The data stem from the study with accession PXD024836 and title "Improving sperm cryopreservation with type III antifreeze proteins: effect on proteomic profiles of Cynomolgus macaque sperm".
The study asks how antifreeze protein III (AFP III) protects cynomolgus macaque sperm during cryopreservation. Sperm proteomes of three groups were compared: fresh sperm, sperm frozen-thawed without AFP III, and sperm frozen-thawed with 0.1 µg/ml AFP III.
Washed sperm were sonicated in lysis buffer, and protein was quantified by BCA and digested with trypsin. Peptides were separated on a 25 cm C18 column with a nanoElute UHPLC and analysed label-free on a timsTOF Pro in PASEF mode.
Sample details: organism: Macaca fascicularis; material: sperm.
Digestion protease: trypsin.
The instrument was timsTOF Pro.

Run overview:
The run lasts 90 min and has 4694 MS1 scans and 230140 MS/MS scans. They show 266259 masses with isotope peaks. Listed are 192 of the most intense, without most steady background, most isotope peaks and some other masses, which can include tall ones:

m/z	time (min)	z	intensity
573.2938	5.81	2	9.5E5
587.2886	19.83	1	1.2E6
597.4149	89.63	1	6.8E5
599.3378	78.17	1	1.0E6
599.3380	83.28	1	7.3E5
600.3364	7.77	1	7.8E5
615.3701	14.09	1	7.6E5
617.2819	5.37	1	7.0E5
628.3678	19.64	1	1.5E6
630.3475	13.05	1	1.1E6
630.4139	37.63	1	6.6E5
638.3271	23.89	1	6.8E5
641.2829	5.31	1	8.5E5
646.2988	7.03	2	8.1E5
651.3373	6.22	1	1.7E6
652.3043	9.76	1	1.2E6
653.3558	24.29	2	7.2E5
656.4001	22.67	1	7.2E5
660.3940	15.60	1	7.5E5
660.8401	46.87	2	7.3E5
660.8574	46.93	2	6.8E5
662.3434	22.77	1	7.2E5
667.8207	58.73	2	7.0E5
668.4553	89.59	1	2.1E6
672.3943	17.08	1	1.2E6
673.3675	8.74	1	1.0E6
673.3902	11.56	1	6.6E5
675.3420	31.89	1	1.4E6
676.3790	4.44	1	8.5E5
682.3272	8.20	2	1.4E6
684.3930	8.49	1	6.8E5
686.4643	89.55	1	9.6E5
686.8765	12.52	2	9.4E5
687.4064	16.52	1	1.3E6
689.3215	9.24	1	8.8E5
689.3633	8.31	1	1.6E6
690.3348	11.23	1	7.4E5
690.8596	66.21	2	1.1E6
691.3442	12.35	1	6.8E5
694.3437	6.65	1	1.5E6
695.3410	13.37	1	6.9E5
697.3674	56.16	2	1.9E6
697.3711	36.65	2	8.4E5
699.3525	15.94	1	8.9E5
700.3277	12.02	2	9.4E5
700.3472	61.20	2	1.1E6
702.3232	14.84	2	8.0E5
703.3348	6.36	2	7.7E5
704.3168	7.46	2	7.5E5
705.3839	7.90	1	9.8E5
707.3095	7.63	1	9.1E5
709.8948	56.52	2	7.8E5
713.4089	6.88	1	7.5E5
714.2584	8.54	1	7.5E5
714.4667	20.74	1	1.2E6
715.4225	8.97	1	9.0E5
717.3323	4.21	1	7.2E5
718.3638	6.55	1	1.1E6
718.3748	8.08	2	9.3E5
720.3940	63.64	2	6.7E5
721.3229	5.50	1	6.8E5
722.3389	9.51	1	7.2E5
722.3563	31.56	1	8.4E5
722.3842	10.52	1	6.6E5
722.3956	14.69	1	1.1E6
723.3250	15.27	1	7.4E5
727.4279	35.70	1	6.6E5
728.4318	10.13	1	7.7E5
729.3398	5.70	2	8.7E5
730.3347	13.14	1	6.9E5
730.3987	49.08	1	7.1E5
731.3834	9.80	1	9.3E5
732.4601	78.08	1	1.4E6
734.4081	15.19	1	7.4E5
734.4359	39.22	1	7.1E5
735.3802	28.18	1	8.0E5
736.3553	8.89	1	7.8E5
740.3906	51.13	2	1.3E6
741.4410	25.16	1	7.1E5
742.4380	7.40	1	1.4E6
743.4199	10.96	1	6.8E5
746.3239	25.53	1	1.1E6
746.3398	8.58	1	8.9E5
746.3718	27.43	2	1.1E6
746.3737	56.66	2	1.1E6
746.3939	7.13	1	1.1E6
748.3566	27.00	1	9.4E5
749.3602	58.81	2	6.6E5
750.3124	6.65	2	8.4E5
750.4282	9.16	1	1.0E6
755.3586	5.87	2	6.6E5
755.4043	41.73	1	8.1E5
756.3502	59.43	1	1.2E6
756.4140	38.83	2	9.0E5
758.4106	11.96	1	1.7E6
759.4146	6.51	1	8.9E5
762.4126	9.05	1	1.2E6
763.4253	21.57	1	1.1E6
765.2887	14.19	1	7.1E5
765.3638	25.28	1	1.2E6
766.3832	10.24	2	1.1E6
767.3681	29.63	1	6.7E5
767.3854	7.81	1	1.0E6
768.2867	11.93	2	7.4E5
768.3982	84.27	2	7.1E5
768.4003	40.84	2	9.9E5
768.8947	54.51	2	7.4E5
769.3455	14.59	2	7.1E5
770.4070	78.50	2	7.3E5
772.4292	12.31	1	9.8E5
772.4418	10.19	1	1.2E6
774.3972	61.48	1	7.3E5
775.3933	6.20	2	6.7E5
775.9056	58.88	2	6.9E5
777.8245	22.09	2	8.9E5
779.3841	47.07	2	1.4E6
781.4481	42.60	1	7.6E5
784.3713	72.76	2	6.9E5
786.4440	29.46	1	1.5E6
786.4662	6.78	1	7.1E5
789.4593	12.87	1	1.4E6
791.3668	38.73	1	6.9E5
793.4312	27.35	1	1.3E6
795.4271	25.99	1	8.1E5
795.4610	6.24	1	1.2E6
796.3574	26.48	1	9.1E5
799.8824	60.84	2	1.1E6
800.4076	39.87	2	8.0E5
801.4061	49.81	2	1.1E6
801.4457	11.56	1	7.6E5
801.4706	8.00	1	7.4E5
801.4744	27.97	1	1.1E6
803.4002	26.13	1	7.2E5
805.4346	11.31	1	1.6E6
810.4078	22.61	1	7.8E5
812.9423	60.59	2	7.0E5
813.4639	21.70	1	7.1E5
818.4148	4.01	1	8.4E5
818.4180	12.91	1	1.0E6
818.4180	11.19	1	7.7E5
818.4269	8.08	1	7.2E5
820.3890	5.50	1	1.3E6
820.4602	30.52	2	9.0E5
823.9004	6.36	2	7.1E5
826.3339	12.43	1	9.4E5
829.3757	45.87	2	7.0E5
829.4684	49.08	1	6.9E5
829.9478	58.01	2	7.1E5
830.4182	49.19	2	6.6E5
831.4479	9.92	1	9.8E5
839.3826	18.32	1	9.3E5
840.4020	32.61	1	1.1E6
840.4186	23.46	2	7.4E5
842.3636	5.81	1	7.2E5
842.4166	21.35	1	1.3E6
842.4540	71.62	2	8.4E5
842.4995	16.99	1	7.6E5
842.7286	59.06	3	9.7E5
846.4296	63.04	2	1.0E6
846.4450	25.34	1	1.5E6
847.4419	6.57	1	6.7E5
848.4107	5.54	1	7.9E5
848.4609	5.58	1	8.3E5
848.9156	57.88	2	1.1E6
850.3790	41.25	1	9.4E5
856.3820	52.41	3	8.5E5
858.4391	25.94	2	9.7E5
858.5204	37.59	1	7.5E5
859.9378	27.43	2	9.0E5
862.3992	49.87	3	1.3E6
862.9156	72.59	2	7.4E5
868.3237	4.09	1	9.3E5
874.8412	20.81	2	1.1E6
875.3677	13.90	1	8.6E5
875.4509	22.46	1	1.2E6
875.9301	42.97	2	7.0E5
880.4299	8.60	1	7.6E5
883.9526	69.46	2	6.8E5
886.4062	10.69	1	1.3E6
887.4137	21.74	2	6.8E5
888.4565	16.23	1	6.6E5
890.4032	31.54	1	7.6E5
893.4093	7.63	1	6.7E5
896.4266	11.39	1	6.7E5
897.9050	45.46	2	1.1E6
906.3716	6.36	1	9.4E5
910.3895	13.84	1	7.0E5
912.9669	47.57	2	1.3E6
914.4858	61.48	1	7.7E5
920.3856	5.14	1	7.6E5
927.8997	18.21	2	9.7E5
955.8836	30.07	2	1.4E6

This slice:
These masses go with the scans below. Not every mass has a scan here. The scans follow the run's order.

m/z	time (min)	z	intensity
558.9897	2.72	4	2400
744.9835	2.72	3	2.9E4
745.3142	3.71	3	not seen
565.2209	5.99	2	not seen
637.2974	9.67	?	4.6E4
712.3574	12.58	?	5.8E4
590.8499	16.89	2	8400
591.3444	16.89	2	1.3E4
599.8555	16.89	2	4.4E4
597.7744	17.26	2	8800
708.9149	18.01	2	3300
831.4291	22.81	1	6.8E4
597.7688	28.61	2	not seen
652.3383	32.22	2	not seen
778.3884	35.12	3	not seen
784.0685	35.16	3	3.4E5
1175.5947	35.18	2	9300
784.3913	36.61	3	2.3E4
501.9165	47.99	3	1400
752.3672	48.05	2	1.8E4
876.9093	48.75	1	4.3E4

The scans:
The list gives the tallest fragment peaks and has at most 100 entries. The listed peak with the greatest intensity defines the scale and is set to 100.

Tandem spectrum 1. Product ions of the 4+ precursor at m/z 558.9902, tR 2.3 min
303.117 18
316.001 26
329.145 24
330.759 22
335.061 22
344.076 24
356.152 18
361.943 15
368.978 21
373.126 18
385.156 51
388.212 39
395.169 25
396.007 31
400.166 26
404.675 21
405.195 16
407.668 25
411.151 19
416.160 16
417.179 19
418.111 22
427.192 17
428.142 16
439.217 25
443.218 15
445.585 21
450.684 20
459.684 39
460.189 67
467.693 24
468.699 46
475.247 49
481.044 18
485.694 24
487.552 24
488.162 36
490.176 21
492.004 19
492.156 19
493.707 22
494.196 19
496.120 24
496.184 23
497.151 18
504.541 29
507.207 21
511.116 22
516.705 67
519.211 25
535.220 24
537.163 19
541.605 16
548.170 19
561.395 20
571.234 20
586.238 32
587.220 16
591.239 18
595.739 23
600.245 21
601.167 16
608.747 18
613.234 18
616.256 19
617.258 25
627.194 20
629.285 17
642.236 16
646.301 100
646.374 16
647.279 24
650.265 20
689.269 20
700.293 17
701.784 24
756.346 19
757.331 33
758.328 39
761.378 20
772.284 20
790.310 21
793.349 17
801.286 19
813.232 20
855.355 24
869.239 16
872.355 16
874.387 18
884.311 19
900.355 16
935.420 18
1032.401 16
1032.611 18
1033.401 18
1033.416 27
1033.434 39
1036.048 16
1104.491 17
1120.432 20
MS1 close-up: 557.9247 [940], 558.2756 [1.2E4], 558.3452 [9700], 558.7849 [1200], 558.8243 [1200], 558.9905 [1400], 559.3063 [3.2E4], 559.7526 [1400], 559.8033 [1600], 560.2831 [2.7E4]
Fragment matches:
y4 388.212
y5 +S 475.247
y7 +GN 646.301
y11 1104.491
b7 689.269
b8 +T 790.310
b9^2 +Q 459.684
b10 +N 1032.401
b10^2 516.705
b12^2 +PS 608.747
y7-17 629.285
y8-18 756.346
y8-17 757.331
y9-17 872.355
b9-18 900.355
b9-18^2 450.684
b12-17^2 600.245
b10+i 1033.401
Leading candidate: GGQDHHGTQNPSQDQGNSPSGK (prob. 0.90)

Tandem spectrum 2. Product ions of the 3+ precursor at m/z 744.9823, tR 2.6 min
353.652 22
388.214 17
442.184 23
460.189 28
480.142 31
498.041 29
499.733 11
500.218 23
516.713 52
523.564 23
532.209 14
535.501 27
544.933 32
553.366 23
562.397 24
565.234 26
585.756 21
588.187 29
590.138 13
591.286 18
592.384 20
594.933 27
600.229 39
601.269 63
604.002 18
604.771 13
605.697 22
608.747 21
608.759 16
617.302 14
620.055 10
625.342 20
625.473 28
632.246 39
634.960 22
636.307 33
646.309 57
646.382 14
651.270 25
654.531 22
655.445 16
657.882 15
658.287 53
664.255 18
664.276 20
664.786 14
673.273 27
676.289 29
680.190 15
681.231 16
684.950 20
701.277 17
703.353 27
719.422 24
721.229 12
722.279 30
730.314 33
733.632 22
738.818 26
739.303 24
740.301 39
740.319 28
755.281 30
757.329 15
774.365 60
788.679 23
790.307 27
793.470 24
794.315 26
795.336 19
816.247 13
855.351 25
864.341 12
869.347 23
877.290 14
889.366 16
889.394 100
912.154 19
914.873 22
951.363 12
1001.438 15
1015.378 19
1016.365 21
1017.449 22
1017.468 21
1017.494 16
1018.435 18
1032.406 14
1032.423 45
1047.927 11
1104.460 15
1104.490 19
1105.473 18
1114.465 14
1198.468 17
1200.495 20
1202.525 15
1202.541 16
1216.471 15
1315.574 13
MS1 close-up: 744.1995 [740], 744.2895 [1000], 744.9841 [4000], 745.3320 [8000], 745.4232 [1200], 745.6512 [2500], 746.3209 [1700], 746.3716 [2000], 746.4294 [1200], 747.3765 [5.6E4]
The same neutral mass as scan 1, in a different charge state and at about the same time. Recurring here: scan 1's b8, b10, b10^2, b12^2, y4, y7 and y11.
Fragment matches:
y4 388.214
y7 +GNS 646.309
y8 +Q 774.365
y9 +D 889.394
y10 +Q 1017.468
y11 +S 1104.490
y12^2 +P 601.269
y13 +N 1315.574
y13^2 658.287
b6 632.246
b8 +GT 790.307
b10 +QN 1032.423
b10^2 516.713
b11^2 +P 565.234
b12^2 +S 608.759
b14^2 +QD 730.314
b15^2 +Q 794.315
y8-17 757.329
y10-18^2 500.218
b10-17 1015.378
b12-18 1198.468
b12-17^2 600.229
b13-17^2 664.276
b18-17^2 914.873
p-17^3 739.303
Leading candidate: GGQDHHGTQNPSQDQGNSPSGK (prob. 0.90)

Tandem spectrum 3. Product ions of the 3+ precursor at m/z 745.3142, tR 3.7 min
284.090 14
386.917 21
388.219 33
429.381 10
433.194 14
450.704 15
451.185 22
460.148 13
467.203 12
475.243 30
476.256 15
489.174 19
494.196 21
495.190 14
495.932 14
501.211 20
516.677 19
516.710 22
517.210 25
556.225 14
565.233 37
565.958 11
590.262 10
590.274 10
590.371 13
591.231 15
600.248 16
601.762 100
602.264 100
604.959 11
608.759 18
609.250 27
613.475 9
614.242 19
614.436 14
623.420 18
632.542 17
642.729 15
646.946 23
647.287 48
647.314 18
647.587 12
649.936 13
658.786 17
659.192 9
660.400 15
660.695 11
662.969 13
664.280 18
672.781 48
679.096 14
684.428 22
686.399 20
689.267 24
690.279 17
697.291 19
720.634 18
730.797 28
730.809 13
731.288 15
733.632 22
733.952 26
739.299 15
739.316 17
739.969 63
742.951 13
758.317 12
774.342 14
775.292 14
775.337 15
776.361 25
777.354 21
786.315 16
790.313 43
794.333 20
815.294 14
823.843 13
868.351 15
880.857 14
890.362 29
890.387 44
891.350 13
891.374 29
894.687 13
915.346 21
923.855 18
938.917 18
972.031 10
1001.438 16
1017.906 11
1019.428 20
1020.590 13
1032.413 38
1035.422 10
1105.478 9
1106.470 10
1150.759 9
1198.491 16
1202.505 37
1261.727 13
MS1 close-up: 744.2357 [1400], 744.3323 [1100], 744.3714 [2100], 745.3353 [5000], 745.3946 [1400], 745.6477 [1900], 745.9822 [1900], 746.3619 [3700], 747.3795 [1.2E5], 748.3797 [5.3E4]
Compared with scan 1, this peptide measures about 0.99 Da heavier. The peaks in common include scan 1's b7, b8, b10, b10^2, b12^2, y4 and y5. Shifted by that mass: scan 1's y7 to 647.287, y11 to 1105.478.
Fragment matches:
y4 388.219
y5 +S 475.243
y6 +N(deam) 590.274
y7 +G 647.287
y8 +Q 775.337
y9 +D 890.387
y11 +SQ 1105.478
y12 +P 1202.505
y12^2 601.762
y13^2 +N 658.786
y18^2 938.917
b5 495.190
b7 +HG 689.267
b8 +T 790.313
b10 +QN 1032.413
b10^2 516.710
b11^2 +P 565.233
b12^2 +S 608.759
b13^2 +Q 672.781
b15^2 +DQ 794.333
b18^2 +GN(deam)S 923.855
y8-17 758.317
y10-17^2 501.211
b6-18 614.242
b9-17^2 451.185
b11-18^2 556.225
b12-18 1198.491
b12-17^2 600.248
b13-17^2 664.280
b18-17^2 915.346
b21-18^2 1035.422
p-18^3 739.316
b10^2+i 517.210
y12^2+i 602.264
Leading candidate: GGQDHHGTQNPSQDQGN(deam)SPSGK (prob. 0.98)

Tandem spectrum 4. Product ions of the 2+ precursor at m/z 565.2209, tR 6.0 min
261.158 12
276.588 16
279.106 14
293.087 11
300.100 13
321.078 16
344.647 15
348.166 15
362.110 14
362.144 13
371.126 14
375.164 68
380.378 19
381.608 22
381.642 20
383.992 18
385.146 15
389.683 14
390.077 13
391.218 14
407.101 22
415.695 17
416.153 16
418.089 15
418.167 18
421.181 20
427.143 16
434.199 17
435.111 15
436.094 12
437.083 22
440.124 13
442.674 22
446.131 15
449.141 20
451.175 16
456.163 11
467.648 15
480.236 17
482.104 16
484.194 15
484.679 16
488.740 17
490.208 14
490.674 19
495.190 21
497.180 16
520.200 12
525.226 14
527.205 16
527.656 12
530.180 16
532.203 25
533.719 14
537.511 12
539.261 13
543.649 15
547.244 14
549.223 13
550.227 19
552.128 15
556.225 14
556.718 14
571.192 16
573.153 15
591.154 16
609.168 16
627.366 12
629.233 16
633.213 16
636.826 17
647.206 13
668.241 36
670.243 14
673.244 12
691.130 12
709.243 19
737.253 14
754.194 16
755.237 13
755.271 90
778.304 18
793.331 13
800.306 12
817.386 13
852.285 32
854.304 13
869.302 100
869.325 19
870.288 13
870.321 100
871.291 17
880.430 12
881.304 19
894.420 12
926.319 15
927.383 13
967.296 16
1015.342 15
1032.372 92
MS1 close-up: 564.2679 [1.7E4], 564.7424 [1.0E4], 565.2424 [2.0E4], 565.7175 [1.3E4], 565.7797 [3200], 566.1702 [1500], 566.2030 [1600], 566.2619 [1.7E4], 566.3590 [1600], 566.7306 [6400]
Fragment matches:
y2 +NK 261.158
y3 +C(cam) 421.181
y5 +SC(cam) 668.241
y6 +S 755.271
y7 +N 869.325
y8 +Y 1032.372
b3 +PYN 375.164
b5 +SS 549.223
b6 +C(cam) 709.243
y6-18 737.253
y7-17 852.285
y8-17 1015.342
b5-17 532.203
internal NSSC(cam) 449.141
Leading candidate: PYNSSC(cam)C(cam)NK (prob. 0.99)

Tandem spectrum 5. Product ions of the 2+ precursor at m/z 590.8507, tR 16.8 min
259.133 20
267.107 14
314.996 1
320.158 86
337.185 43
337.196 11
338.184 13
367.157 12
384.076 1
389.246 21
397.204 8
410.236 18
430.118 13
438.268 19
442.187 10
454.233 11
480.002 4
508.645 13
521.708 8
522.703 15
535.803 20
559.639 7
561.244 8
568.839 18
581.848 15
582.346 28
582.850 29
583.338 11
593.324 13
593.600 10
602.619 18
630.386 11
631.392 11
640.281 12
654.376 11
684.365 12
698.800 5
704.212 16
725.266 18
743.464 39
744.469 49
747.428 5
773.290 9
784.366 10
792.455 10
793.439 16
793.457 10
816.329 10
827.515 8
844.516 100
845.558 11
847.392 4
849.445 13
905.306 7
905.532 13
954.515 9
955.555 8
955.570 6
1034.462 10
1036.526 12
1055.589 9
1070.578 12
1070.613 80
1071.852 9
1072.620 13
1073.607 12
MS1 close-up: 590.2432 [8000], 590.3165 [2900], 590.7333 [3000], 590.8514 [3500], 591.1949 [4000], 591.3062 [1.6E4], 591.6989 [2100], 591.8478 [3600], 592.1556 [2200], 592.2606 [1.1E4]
Fragment matches: -
Leading candidate: none found

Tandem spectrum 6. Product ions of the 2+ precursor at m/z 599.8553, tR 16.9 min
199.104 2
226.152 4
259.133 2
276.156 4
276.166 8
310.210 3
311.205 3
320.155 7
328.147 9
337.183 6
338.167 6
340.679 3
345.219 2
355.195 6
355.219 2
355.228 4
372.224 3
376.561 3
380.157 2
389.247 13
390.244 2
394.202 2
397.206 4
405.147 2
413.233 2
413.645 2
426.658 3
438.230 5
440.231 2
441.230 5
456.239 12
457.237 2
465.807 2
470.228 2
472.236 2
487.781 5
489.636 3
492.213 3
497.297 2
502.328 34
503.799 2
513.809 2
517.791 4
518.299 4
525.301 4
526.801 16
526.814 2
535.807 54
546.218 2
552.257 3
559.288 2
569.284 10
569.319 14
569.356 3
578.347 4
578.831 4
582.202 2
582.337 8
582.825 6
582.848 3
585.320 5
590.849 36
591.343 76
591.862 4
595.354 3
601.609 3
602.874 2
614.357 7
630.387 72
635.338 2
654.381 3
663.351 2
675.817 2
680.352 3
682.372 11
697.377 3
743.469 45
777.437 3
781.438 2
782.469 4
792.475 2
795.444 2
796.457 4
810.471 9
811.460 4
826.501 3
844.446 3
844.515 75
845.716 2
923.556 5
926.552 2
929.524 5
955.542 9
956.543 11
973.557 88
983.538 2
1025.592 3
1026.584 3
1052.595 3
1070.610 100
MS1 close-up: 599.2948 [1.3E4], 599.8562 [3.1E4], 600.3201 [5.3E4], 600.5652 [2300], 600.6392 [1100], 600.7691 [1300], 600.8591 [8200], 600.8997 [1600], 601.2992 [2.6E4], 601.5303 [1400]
Fragment matches:
y2 +TR 276.166
y3 +I 389.247
y4 +L 502.328
y5 +Q 630.387
y6 +I 743.469
y7 +T 844.515
y8 +E 973.557
y9 +P 1070.610
y9^2 535.807
b2 +KP 226.152
b3 +E 355.195
b4 +T 456.239
b5 +I 569.319
b6 +Q 697.377
b7 +L 810.471
b8 +I 923.556
y2-17 259.133
y3-17 372.224
y7-18 826.501
y8-18 955.542
y8-17 956.543
y9-18 1052.595
y9-18^2 526.801
b3-18 337.183
b3-17 338.167
b4-18 438.230
b5-18^2 276.156
b6-17 680.352
b6-17^2 340.679
b9-18^2 503.799
a7 782.469
p-18^2 590.849
p-17^2 591.343
internal PET 328.147
internal IQL 355.228
internal PETI 441.230
internal ETIQ 472.236
internal PETIQ 569.284
internal PETIQL 682.372
Leading candidate: KPETIQLITR (prob. 0.99)

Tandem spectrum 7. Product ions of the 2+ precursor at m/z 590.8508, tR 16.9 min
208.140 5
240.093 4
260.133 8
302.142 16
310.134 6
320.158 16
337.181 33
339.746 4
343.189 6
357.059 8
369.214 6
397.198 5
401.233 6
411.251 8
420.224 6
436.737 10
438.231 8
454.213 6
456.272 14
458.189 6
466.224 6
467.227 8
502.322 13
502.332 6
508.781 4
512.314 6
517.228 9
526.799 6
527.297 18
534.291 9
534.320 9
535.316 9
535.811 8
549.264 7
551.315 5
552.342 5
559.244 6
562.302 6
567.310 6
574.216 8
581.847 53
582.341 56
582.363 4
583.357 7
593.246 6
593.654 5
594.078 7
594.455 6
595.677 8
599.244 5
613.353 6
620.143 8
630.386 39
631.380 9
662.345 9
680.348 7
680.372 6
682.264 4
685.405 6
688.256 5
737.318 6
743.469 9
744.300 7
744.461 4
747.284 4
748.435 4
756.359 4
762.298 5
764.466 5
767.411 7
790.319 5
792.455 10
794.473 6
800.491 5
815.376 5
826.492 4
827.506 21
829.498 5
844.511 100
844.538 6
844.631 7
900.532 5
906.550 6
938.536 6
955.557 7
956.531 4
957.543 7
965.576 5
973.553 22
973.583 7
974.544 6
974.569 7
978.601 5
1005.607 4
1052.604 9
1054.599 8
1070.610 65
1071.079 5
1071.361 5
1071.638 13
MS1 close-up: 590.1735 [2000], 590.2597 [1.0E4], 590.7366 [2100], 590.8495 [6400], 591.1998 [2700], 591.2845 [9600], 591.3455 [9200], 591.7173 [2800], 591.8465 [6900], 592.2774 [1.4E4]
Fragment matches: -
Leading candidate: no confident match

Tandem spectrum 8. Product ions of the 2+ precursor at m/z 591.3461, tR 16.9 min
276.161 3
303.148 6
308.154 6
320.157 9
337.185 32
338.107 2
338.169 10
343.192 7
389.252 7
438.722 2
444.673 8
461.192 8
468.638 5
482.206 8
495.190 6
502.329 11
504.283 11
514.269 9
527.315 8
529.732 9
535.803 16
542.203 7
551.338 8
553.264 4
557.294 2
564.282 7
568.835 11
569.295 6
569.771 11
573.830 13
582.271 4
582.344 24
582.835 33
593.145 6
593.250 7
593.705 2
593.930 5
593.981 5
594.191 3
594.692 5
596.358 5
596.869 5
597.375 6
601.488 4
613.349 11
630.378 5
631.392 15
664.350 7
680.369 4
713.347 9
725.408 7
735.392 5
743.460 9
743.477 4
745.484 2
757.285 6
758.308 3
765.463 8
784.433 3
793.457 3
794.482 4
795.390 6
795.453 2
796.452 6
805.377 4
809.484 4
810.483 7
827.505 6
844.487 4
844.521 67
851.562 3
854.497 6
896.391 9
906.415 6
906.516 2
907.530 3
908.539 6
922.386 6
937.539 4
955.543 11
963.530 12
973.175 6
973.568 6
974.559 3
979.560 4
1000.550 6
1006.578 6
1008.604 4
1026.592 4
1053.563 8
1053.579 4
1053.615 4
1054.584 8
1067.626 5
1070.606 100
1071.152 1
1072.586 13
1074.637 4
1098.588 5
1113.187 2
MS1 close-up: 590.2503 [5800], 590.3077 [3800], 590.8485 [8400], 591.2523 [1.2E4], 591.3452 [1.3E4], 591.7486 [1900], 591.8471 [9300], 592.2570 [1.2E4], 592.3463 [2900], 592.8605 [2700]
Fragment matches: -
Leading candidate: no peptide assigned

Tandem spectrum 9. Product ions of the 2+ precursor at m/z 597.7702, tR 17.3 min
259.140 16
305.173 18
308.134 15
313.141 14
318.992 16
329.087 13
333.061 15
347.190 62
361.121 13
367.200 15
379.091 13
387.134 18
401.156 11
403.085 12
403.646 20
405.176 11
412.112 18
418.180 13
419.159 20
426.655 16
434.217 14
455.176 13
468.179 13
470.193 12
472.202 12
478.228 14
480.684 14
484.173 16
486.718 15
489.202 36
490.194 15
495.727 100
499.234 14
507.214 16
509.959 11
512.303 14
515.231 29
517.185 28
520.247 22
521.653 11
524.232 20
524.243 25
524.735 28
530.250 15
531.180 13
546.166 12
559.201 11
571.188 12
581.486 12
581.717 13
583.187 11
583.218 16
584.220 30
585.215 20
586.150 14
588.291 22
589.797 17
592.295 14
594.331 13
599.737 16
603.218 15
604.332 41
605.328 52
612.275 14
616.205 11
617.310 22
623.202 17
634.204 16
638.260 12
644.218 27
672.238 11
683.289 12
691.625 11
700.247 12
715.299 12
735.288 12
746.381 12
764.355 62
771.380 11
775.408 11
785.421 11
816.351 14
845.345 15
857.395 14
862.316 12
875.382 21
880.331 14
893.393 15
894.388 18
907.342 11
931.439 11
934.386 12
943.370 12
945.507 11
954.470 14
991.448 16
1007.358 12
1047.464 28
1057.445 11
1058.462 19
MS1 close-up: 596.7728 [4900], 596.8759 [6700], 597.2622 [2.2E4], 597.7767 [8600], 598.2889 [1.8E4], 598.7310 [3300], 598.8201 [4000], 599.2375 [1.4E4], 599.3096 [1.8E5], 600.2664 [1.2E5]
Fragment matches:
y3 +AEK 347.190
y4 +S 434.217
y6 +GL 604.332
y7 +C(cam) 764.355
y8 +E 893.393
y9^2 +P 495.727
y10 +G 1047.464
y10^2 524.243
y8-18 875.382
y9-18^2 486.718
y10-18^2 515.231
Leading candidate: FGPEC(cam)GLSAEK (prob. 0.99)

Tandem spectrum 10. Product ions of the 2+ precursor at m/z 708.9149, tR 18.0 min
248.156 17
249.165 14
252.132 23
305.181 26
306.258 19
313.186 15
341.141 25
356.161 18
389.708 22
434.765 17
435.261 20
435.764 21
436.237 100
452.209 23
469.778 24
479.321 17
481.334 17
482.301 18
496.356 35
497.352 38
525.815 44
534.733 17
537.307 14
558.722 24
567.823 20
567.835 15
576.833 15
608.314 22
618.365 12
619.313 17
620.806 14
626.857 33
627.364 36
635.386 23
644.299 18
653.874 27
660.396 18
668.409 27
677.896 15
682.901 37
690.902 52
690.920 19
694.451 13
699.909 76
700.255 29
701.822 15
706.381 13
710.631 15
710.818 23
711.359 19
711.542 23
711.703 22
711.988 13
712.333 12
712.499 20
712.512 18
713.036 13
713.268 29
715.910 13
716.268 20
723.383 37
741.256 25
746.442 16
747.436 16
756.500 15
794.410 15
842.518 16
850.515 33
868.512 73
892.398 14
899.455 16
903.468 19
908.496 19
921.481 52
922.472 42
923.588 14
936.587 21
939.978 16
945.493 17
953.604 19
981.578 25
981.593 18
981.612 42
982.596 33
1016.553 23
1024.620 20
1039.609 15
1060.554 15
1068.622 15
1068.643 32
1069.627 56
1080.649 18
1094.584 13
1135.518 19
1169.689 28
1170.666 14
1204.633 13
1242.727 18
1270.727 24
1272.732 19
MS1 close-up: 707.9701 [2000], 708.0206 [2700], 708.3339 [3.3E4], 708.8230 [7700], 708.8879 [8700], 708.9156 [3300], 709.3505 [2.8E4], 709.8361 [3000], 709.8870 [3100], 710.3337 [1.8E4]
Fragment matches:
y2 +TK 248.156
y4 +ST 436.237
y7 +SSI 723.383
y9 +PT 921.481
b4 496.356
b6 +PT 694.451
b8 +SS 868.512
b8^2 434.765
b9 +I 981.612
b10 +S 1068.643
b11 +T 1169.689
b12 +T 1270.727
y6-17 619.313
y9-18 903.468
y10-17 1060.554
b8-18 850.515
b9-18^2 482.301
b10-18^2 525.815
b11-17^2 576.833
b12-18^2 626.857
b12-17^2 627.364
a9 953.604
a12 1242.727
p-18^2 699.909
Leading candidate: ILLRPTSSISTTK (prob. 0.99)

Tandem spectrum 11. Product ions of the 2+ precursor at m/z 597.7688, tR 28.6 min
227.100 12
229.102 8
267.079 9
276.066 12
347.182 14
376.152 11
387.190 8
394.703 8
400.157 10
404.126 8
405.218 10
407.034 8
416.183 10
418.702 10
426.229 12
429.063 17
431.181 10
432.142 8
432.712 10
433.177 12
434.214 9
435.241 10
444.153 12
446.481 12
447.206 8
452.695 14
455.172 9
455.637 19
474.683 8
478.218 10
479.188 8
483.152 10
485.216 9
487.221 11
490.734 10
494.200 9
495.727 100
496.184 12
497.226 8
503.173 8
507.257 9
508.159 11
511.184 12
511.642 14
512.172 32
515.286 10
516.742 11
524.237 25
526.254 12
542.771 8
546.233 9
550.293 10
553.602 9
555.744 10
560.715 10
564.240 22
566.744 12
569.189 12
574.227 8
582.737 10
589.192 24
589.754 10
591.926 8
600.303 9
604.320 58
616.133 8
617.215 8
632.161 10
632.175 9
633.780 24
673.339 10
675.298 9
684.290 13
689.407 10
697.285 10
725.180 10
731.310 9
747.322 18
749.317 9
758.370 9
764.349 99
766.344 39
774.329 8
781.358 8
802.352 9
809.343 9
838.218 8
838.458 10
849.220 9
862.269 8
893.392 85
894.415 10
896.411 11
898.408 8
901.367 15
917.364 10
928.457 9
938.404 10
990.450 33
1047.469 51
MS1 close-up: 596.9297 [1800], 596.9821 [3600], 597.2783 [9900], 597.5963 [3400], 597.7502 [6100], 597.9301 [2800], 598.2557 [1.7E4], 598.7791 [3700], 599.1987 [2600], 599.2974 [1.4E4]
The same precursor as scan 9, but 11 min later. Shared peaks include scan 9's y3, y4, y6, y7, y8, y9^2, y10 and y10^2.
Fragment matches:
y3 +AEK 347.182
y4 +S 434.214
y6 +GL 604.320
y7 +C(cam) 764.349
y8 +E 893.392
y8^2 447.206
y9 +P 990.450
y9^2 495.727
y10 +G 1047.469
y10^2 524.237
b4 431.181
y7-17 747.322
y9-17^2 487.221
b9-18 901.367
internal GPEC(cam) 444.153
Leading candidate: FGPEC(cam)GLSAEK (prob. 0.99)

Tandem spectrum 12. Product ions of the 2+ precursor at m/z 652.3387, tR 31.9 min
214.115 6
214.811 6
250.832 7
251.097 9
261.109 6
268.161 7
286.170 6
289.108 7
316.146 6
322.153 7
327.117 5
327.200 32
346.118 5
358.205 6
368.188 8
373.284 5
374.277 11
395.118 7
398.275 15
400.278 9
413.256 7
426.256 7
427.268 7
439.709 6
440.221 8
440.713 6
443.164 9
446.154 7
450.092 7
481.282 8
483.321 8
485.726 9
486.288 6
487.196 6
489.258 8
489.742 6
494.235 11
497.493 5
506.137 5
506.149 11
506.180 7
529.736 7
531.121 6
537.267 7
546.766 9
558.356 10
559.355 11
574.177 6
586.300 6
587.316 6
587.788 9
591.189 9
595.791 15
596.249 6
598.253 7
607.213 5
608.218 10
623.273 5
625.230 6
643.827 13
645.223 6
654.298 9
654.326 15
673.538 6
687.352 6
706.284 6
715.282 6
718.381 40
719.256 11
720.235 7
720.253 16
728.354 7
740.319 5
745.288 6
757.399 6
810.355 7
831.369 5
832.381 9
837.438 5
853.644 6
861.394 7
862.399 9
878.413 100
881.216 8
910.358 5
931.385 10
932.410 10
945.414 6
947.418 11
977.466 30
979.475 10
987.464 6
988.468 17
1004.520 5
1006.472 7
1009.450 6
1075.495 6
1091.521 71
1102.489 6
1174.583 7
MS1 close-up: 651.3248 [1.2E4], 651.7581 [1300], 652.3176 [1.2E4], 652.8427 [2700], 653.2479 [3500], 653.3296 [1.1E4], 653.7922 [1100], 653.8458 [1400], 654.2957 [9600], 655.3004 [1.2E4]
Fragment matches:
y3 +LLK 373.284
y5 +GQ 558.356
y6 +C(cam) 718.381
y7 +C(cam) 878.413
y7^2 439.709
y8 +V 977.466
y8^2 489.258
y9 +N 1091.521
y10^2 +V 595.791
b3 +LVN 327.200
b5 +VC(cam) 586.300
y7-17 861.394
p-17^2 643.827
internal C(cam)GQ 346.118
Leading candidate: LVNVC(cam)C(cam)GQLLK (prob. 0.99)

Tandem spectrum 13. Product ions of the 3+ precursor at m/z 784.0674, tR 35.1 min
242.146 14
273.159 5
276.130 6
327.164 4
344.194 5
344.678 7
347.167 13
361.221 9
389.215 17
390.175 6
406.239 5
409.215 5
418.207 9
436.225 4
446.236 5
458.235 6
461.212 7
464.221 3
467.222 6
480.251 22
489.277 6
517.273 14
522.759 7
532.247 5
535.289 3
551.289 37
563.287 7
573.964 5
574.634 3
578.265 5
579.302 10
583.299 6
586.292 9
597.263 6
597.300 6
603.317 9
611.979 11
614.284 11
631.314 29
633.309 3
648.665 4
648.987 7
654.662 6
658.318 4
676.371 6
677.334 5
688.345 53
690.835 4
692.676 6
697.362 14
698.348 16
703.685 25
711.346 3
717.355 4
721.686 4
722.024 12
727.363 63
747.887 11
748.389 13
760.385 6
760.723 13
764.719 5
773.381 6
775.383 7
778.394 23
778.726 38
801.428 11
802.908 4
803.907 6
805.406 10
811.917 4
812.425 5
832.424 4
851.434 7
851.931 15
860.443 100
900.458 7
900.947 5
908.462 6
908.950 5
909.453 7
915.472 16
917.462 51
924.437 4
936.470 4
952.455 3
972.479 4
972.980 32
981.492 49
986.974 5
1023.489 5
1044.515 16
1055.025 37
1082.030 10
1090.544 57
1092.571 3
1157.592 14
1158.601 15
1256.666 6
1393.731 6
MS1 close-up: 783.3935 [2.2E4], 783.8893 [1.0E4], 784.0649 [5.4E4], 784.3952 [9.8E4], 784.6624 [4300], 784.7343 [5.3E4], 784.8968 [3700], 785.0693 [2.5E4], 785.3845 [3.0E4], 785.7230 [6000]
Fragment matches:
y3 +AYR 409.215
y4 +A 480.251
y5 +A 551.289
y6 +H 688.345
y6^2 344.678
y7 +L 801.428
y8 +N 915.472
y8^2 458.235
y9 +E 1044.515
y9^2 522.759
y10 +I 1157.592
y10^2 579.302
y11 +V 1256.666
y12 +H 1393.731
y12^2 697.362
y13^2 +T 747.887
y14^2 +Q 811.917
y15^2 +P 860.443
y16^2 +N 917.462
y17^2 +Q 981.492
y18^2 +F 1055.025
y18^3 703.685
y19^2 +A 1090.544
y19^3 727.363
y20^3 +V 760.385
b3 +AVA 242.146
b4 +F 389.215
b5 +Q 517.273
b6 +N 631.314
b11^2 597.300
b14^2 +IEN 775.383
b16^2 +LH 900.458
y14-18^2 802.908
y15-18^2 851.434
y15-17^2 851.931
y16-18^2 908.462
y16-17^2 908.950
y17-18^2 972.479
y17-17^2 972.980
y19-17^2 1082.030
b6-17 614.284
b7-17 711.346
a4 361.221
a5 489.277
a6 603.317
p-17^3 778.394
internal FQ 276.130
internal PQT 327.164
internal AFQ 347.167
internal FQN 390.175
internal NLHA 436.225
internal VAFQ 446.236
internal AFQN 461.212
internal PQTH 464.221
internal PQTHV 563.287
internal PQTHVI 676.371
y13^2+i 748.389
y20^3+i 760.723
p-17^3+i 778.726
y14^2+i 812.425
y16-17^2+i 909.453
y10+i 1158.601
Leading candidate: AVAFQNPQTHVIENLHAAAYR (prob. 0.99)

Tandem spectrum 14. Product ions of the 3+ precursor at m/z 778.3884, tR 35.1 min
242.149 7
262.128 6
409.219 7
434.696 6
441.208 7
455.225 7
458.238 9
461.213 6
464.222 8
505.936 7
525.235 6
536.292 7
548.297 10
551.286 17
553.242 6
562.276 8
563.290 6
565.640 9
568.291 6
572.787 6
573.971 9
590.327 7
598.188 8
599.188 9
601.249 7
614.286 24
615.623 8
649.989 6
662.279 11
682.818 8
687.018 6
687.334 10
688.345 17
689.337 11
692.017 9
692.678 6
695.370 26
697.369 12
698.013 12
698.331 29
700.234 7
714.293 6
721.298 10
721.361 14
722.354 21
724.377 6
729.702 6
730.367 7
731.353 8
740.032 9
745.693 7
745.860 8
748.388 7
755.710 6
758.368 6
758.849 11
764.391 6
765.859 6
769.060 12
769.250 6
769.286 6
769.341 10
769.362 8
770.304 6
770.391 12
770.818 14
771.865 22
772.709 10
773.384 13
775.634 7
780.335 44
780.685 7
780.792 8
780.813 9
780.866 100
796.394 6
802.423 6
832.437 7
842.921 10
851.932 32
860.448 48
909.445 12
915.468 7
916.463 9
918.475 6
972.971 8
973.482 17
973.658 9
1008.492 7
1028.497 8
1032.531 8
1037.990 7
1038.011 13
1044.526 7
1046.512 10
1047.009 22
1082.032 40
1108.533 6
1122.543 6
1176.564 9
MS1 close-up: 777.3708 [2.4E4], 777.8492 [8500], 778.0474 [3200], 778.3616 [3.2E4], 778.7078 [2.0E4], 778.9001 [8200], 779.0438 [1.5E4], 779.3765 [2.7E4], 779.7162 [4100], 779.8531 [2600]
Fragment matches:
y3 +AYR 409.219
y5 +AA 551.286
y6 +H 688.345
y8 +NL 915.468
y8^2 458.238
y9 +E 1044.526
y12^2 +HVI 697.369
y15^2 +PQT 860.448
y17^2 +QN(-nh3) 972.971
y18^2 +F 1046.512
y18^3 698.013
y19^2 +A 1082.032
b3 +AVA 242.149
b6 +FQN(-nh3) 614.286
b11 1176.564
y15-17^2 851.932
y18-17^2 1038.011
y20-18^2 1122.543
b14-17^2 758.368
b17-18^2 918.475
p-17^3 772.709
internal PQTH 464.222
internal PQTHV 563.290
y18^2+i 1047.009
Leading candidate: AVAFQN(-nh3)PQTHVIENLHAAAYR (prob. 0.40); AVAFQ(-nh3)NPQTHVIENLHAAAYR (prob. 0.25); AVAFQNPQ(-nh3)THVIENLHAAAYR (prob. 0.10)
The doubt is over which residue is modified.

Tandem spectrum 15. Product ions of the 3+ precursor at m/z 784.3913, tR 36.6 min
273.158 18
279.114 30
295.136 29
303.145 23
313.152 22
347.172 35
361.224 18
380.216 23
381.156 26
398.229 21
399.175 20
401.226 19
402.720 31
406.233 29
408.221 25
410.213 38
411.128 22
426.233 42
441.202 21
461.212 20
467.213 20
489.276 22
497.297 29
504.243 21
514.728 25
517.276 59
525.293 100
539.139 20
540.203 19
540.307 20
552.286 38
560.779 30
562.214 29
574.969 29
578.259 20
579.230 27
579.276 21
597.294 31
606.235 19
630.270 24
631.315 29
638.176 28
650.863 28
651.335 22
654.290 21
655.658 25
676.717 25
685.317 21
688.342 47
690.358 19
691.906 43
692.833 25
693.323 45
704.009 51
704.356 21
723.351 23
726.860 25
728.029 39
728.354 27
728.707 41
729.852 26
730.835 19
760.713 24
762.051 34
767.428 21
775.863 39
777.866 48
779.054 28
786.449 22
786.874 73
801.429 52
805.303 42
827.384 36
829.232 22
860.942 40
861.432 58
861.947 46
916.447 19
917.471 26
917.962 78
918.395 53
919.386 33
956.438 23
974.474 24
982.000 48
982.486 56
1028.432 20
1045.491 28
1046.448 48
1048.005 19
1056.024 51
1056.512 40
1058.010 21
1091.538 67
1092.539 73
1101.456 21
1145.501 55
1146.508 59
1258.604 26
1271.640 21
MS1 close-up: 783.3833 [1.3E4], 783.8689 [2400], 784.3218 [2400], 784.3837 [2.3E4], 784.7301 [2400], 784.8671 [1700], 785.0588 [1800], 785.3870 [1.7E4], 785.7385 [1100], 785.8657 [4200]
Compared with scan 13, the neutral mass is about 0.97 Da heavier. Recurring here: scan 13's b5, b6, y6 and y7. Shifted by that mass, divided by the ion's charge: scan 13's y8 to 916.447, y9 to 1045.491, y15^2 to 860.942, y16^2 to 917.962, y17^2 to 982.000.
Fragment matches:
y6 688.342
y7 +L 801.429
y7^2 401.226
y8 +N(deam) 916.447
y9 +E 1045.491
y15^2 860.942
y16^2 +N 917.962
y17^2 +Q 982.000
b5 517.276
b6 +N 631.315
a5 489.276
Leading candidate: AVAFQNPQTHVIEN(deam)LHAAAYR (prob. 0.70)

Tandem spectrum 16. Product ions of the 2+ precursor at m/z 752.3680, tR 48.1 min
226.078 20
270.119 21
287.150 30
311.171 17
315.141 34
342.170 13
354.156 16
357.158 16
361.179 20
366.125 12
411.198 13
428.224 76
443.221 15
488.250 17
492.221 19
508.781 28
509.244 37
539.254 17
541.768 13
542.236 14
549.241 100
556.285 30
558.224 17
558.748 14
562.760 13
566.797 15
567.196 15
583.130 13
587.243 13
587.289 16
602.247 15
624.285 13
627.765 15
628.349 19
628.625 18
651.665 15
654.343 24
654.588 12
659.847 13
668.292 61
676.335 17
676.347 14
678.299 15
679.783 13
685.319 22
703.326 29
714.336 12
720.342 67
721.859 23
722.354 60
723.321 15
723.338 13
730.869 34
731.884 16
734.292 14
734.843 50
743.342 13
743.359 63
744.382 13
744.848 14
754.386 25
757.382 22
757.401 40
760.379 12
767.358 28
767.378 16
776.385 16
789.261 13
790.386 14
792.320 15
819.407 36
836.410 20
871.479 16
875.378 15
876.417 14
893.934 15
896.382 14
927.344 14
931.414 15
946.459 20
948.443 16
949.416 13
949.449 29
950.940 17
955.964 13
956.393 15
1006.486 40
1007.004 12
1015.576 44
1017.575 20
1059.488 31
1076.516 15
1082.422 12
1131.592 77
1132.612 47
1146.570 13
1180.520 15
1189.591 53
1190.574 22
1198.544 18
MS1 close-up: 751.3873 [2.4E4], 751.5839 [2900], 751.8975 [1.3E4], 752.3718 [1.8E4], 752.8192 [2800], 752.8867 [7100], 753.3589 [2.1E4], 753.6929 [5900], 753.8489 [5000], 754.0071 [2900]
Fragment matches:
y3 +ADR 361.179
y4 +M 492.221
y5 +G 549.241
y6 +K(carb) 720.342
y7 +V 819.407
y8 +E 948.443
y9 +Q 1076.516
y10 +L 1189.591
b2 +QW 315.141
b3 +L 428.224
b4 +Q 556.285
b5 +E 685.319
y6-17 703.326
y8-17 931.414
y9-17 1059.488
b3-17 411.198
b4-17 539.254
b5-17 668.292
b6-17 767.378
a2 287.150
p-18^2 743.359
Leading candidate: QWLQEVK(carb)GMADR (prob. 0.90)

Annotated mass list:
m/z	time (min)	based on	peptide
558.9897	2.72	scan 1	GGQDHHGTQNPSQDQGNSPSGK
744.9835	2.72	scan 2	GGQDHHGTQNPSQDQGNSPSGK
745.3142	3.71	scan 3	GGQDHHGTQNPSQDQGN(deam)SPSGK
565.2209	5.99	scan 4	PYNSSC(cam)C(cam)NK
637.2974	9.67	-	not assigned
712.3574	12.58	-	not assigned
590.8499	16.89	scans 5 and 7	not assigned
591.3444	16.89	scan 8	not assigned
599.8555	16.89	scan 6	KPETIQLITR
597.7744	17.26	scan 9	FGPEC(cam)GLSAEK
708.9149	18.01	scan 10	ILLRPTSSISTTK
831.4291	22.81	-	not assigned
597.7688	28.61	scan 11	FGPEC(cam)GLSAEK
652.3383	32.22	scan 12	LVNVC(cam)C(cam)GQLLK
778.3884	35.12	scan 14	AVAFQN(-nh3)PQTHVIENLHAAAYR (only a guess)
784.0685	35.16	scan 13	AVAFQNPQTHVIENLHAAAYR
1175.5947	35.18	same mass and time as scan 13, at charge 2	AVAFQNPQTHVIENLHAAAYR
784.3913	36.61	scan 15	AVAFQNPQTHVIEN(deam)LHAAAYR (uncertain)
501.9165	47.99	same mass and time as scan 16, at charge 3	QWLQEVK(carb)GMADR
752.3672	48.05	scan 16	QWLQEVK(carb)GMADR
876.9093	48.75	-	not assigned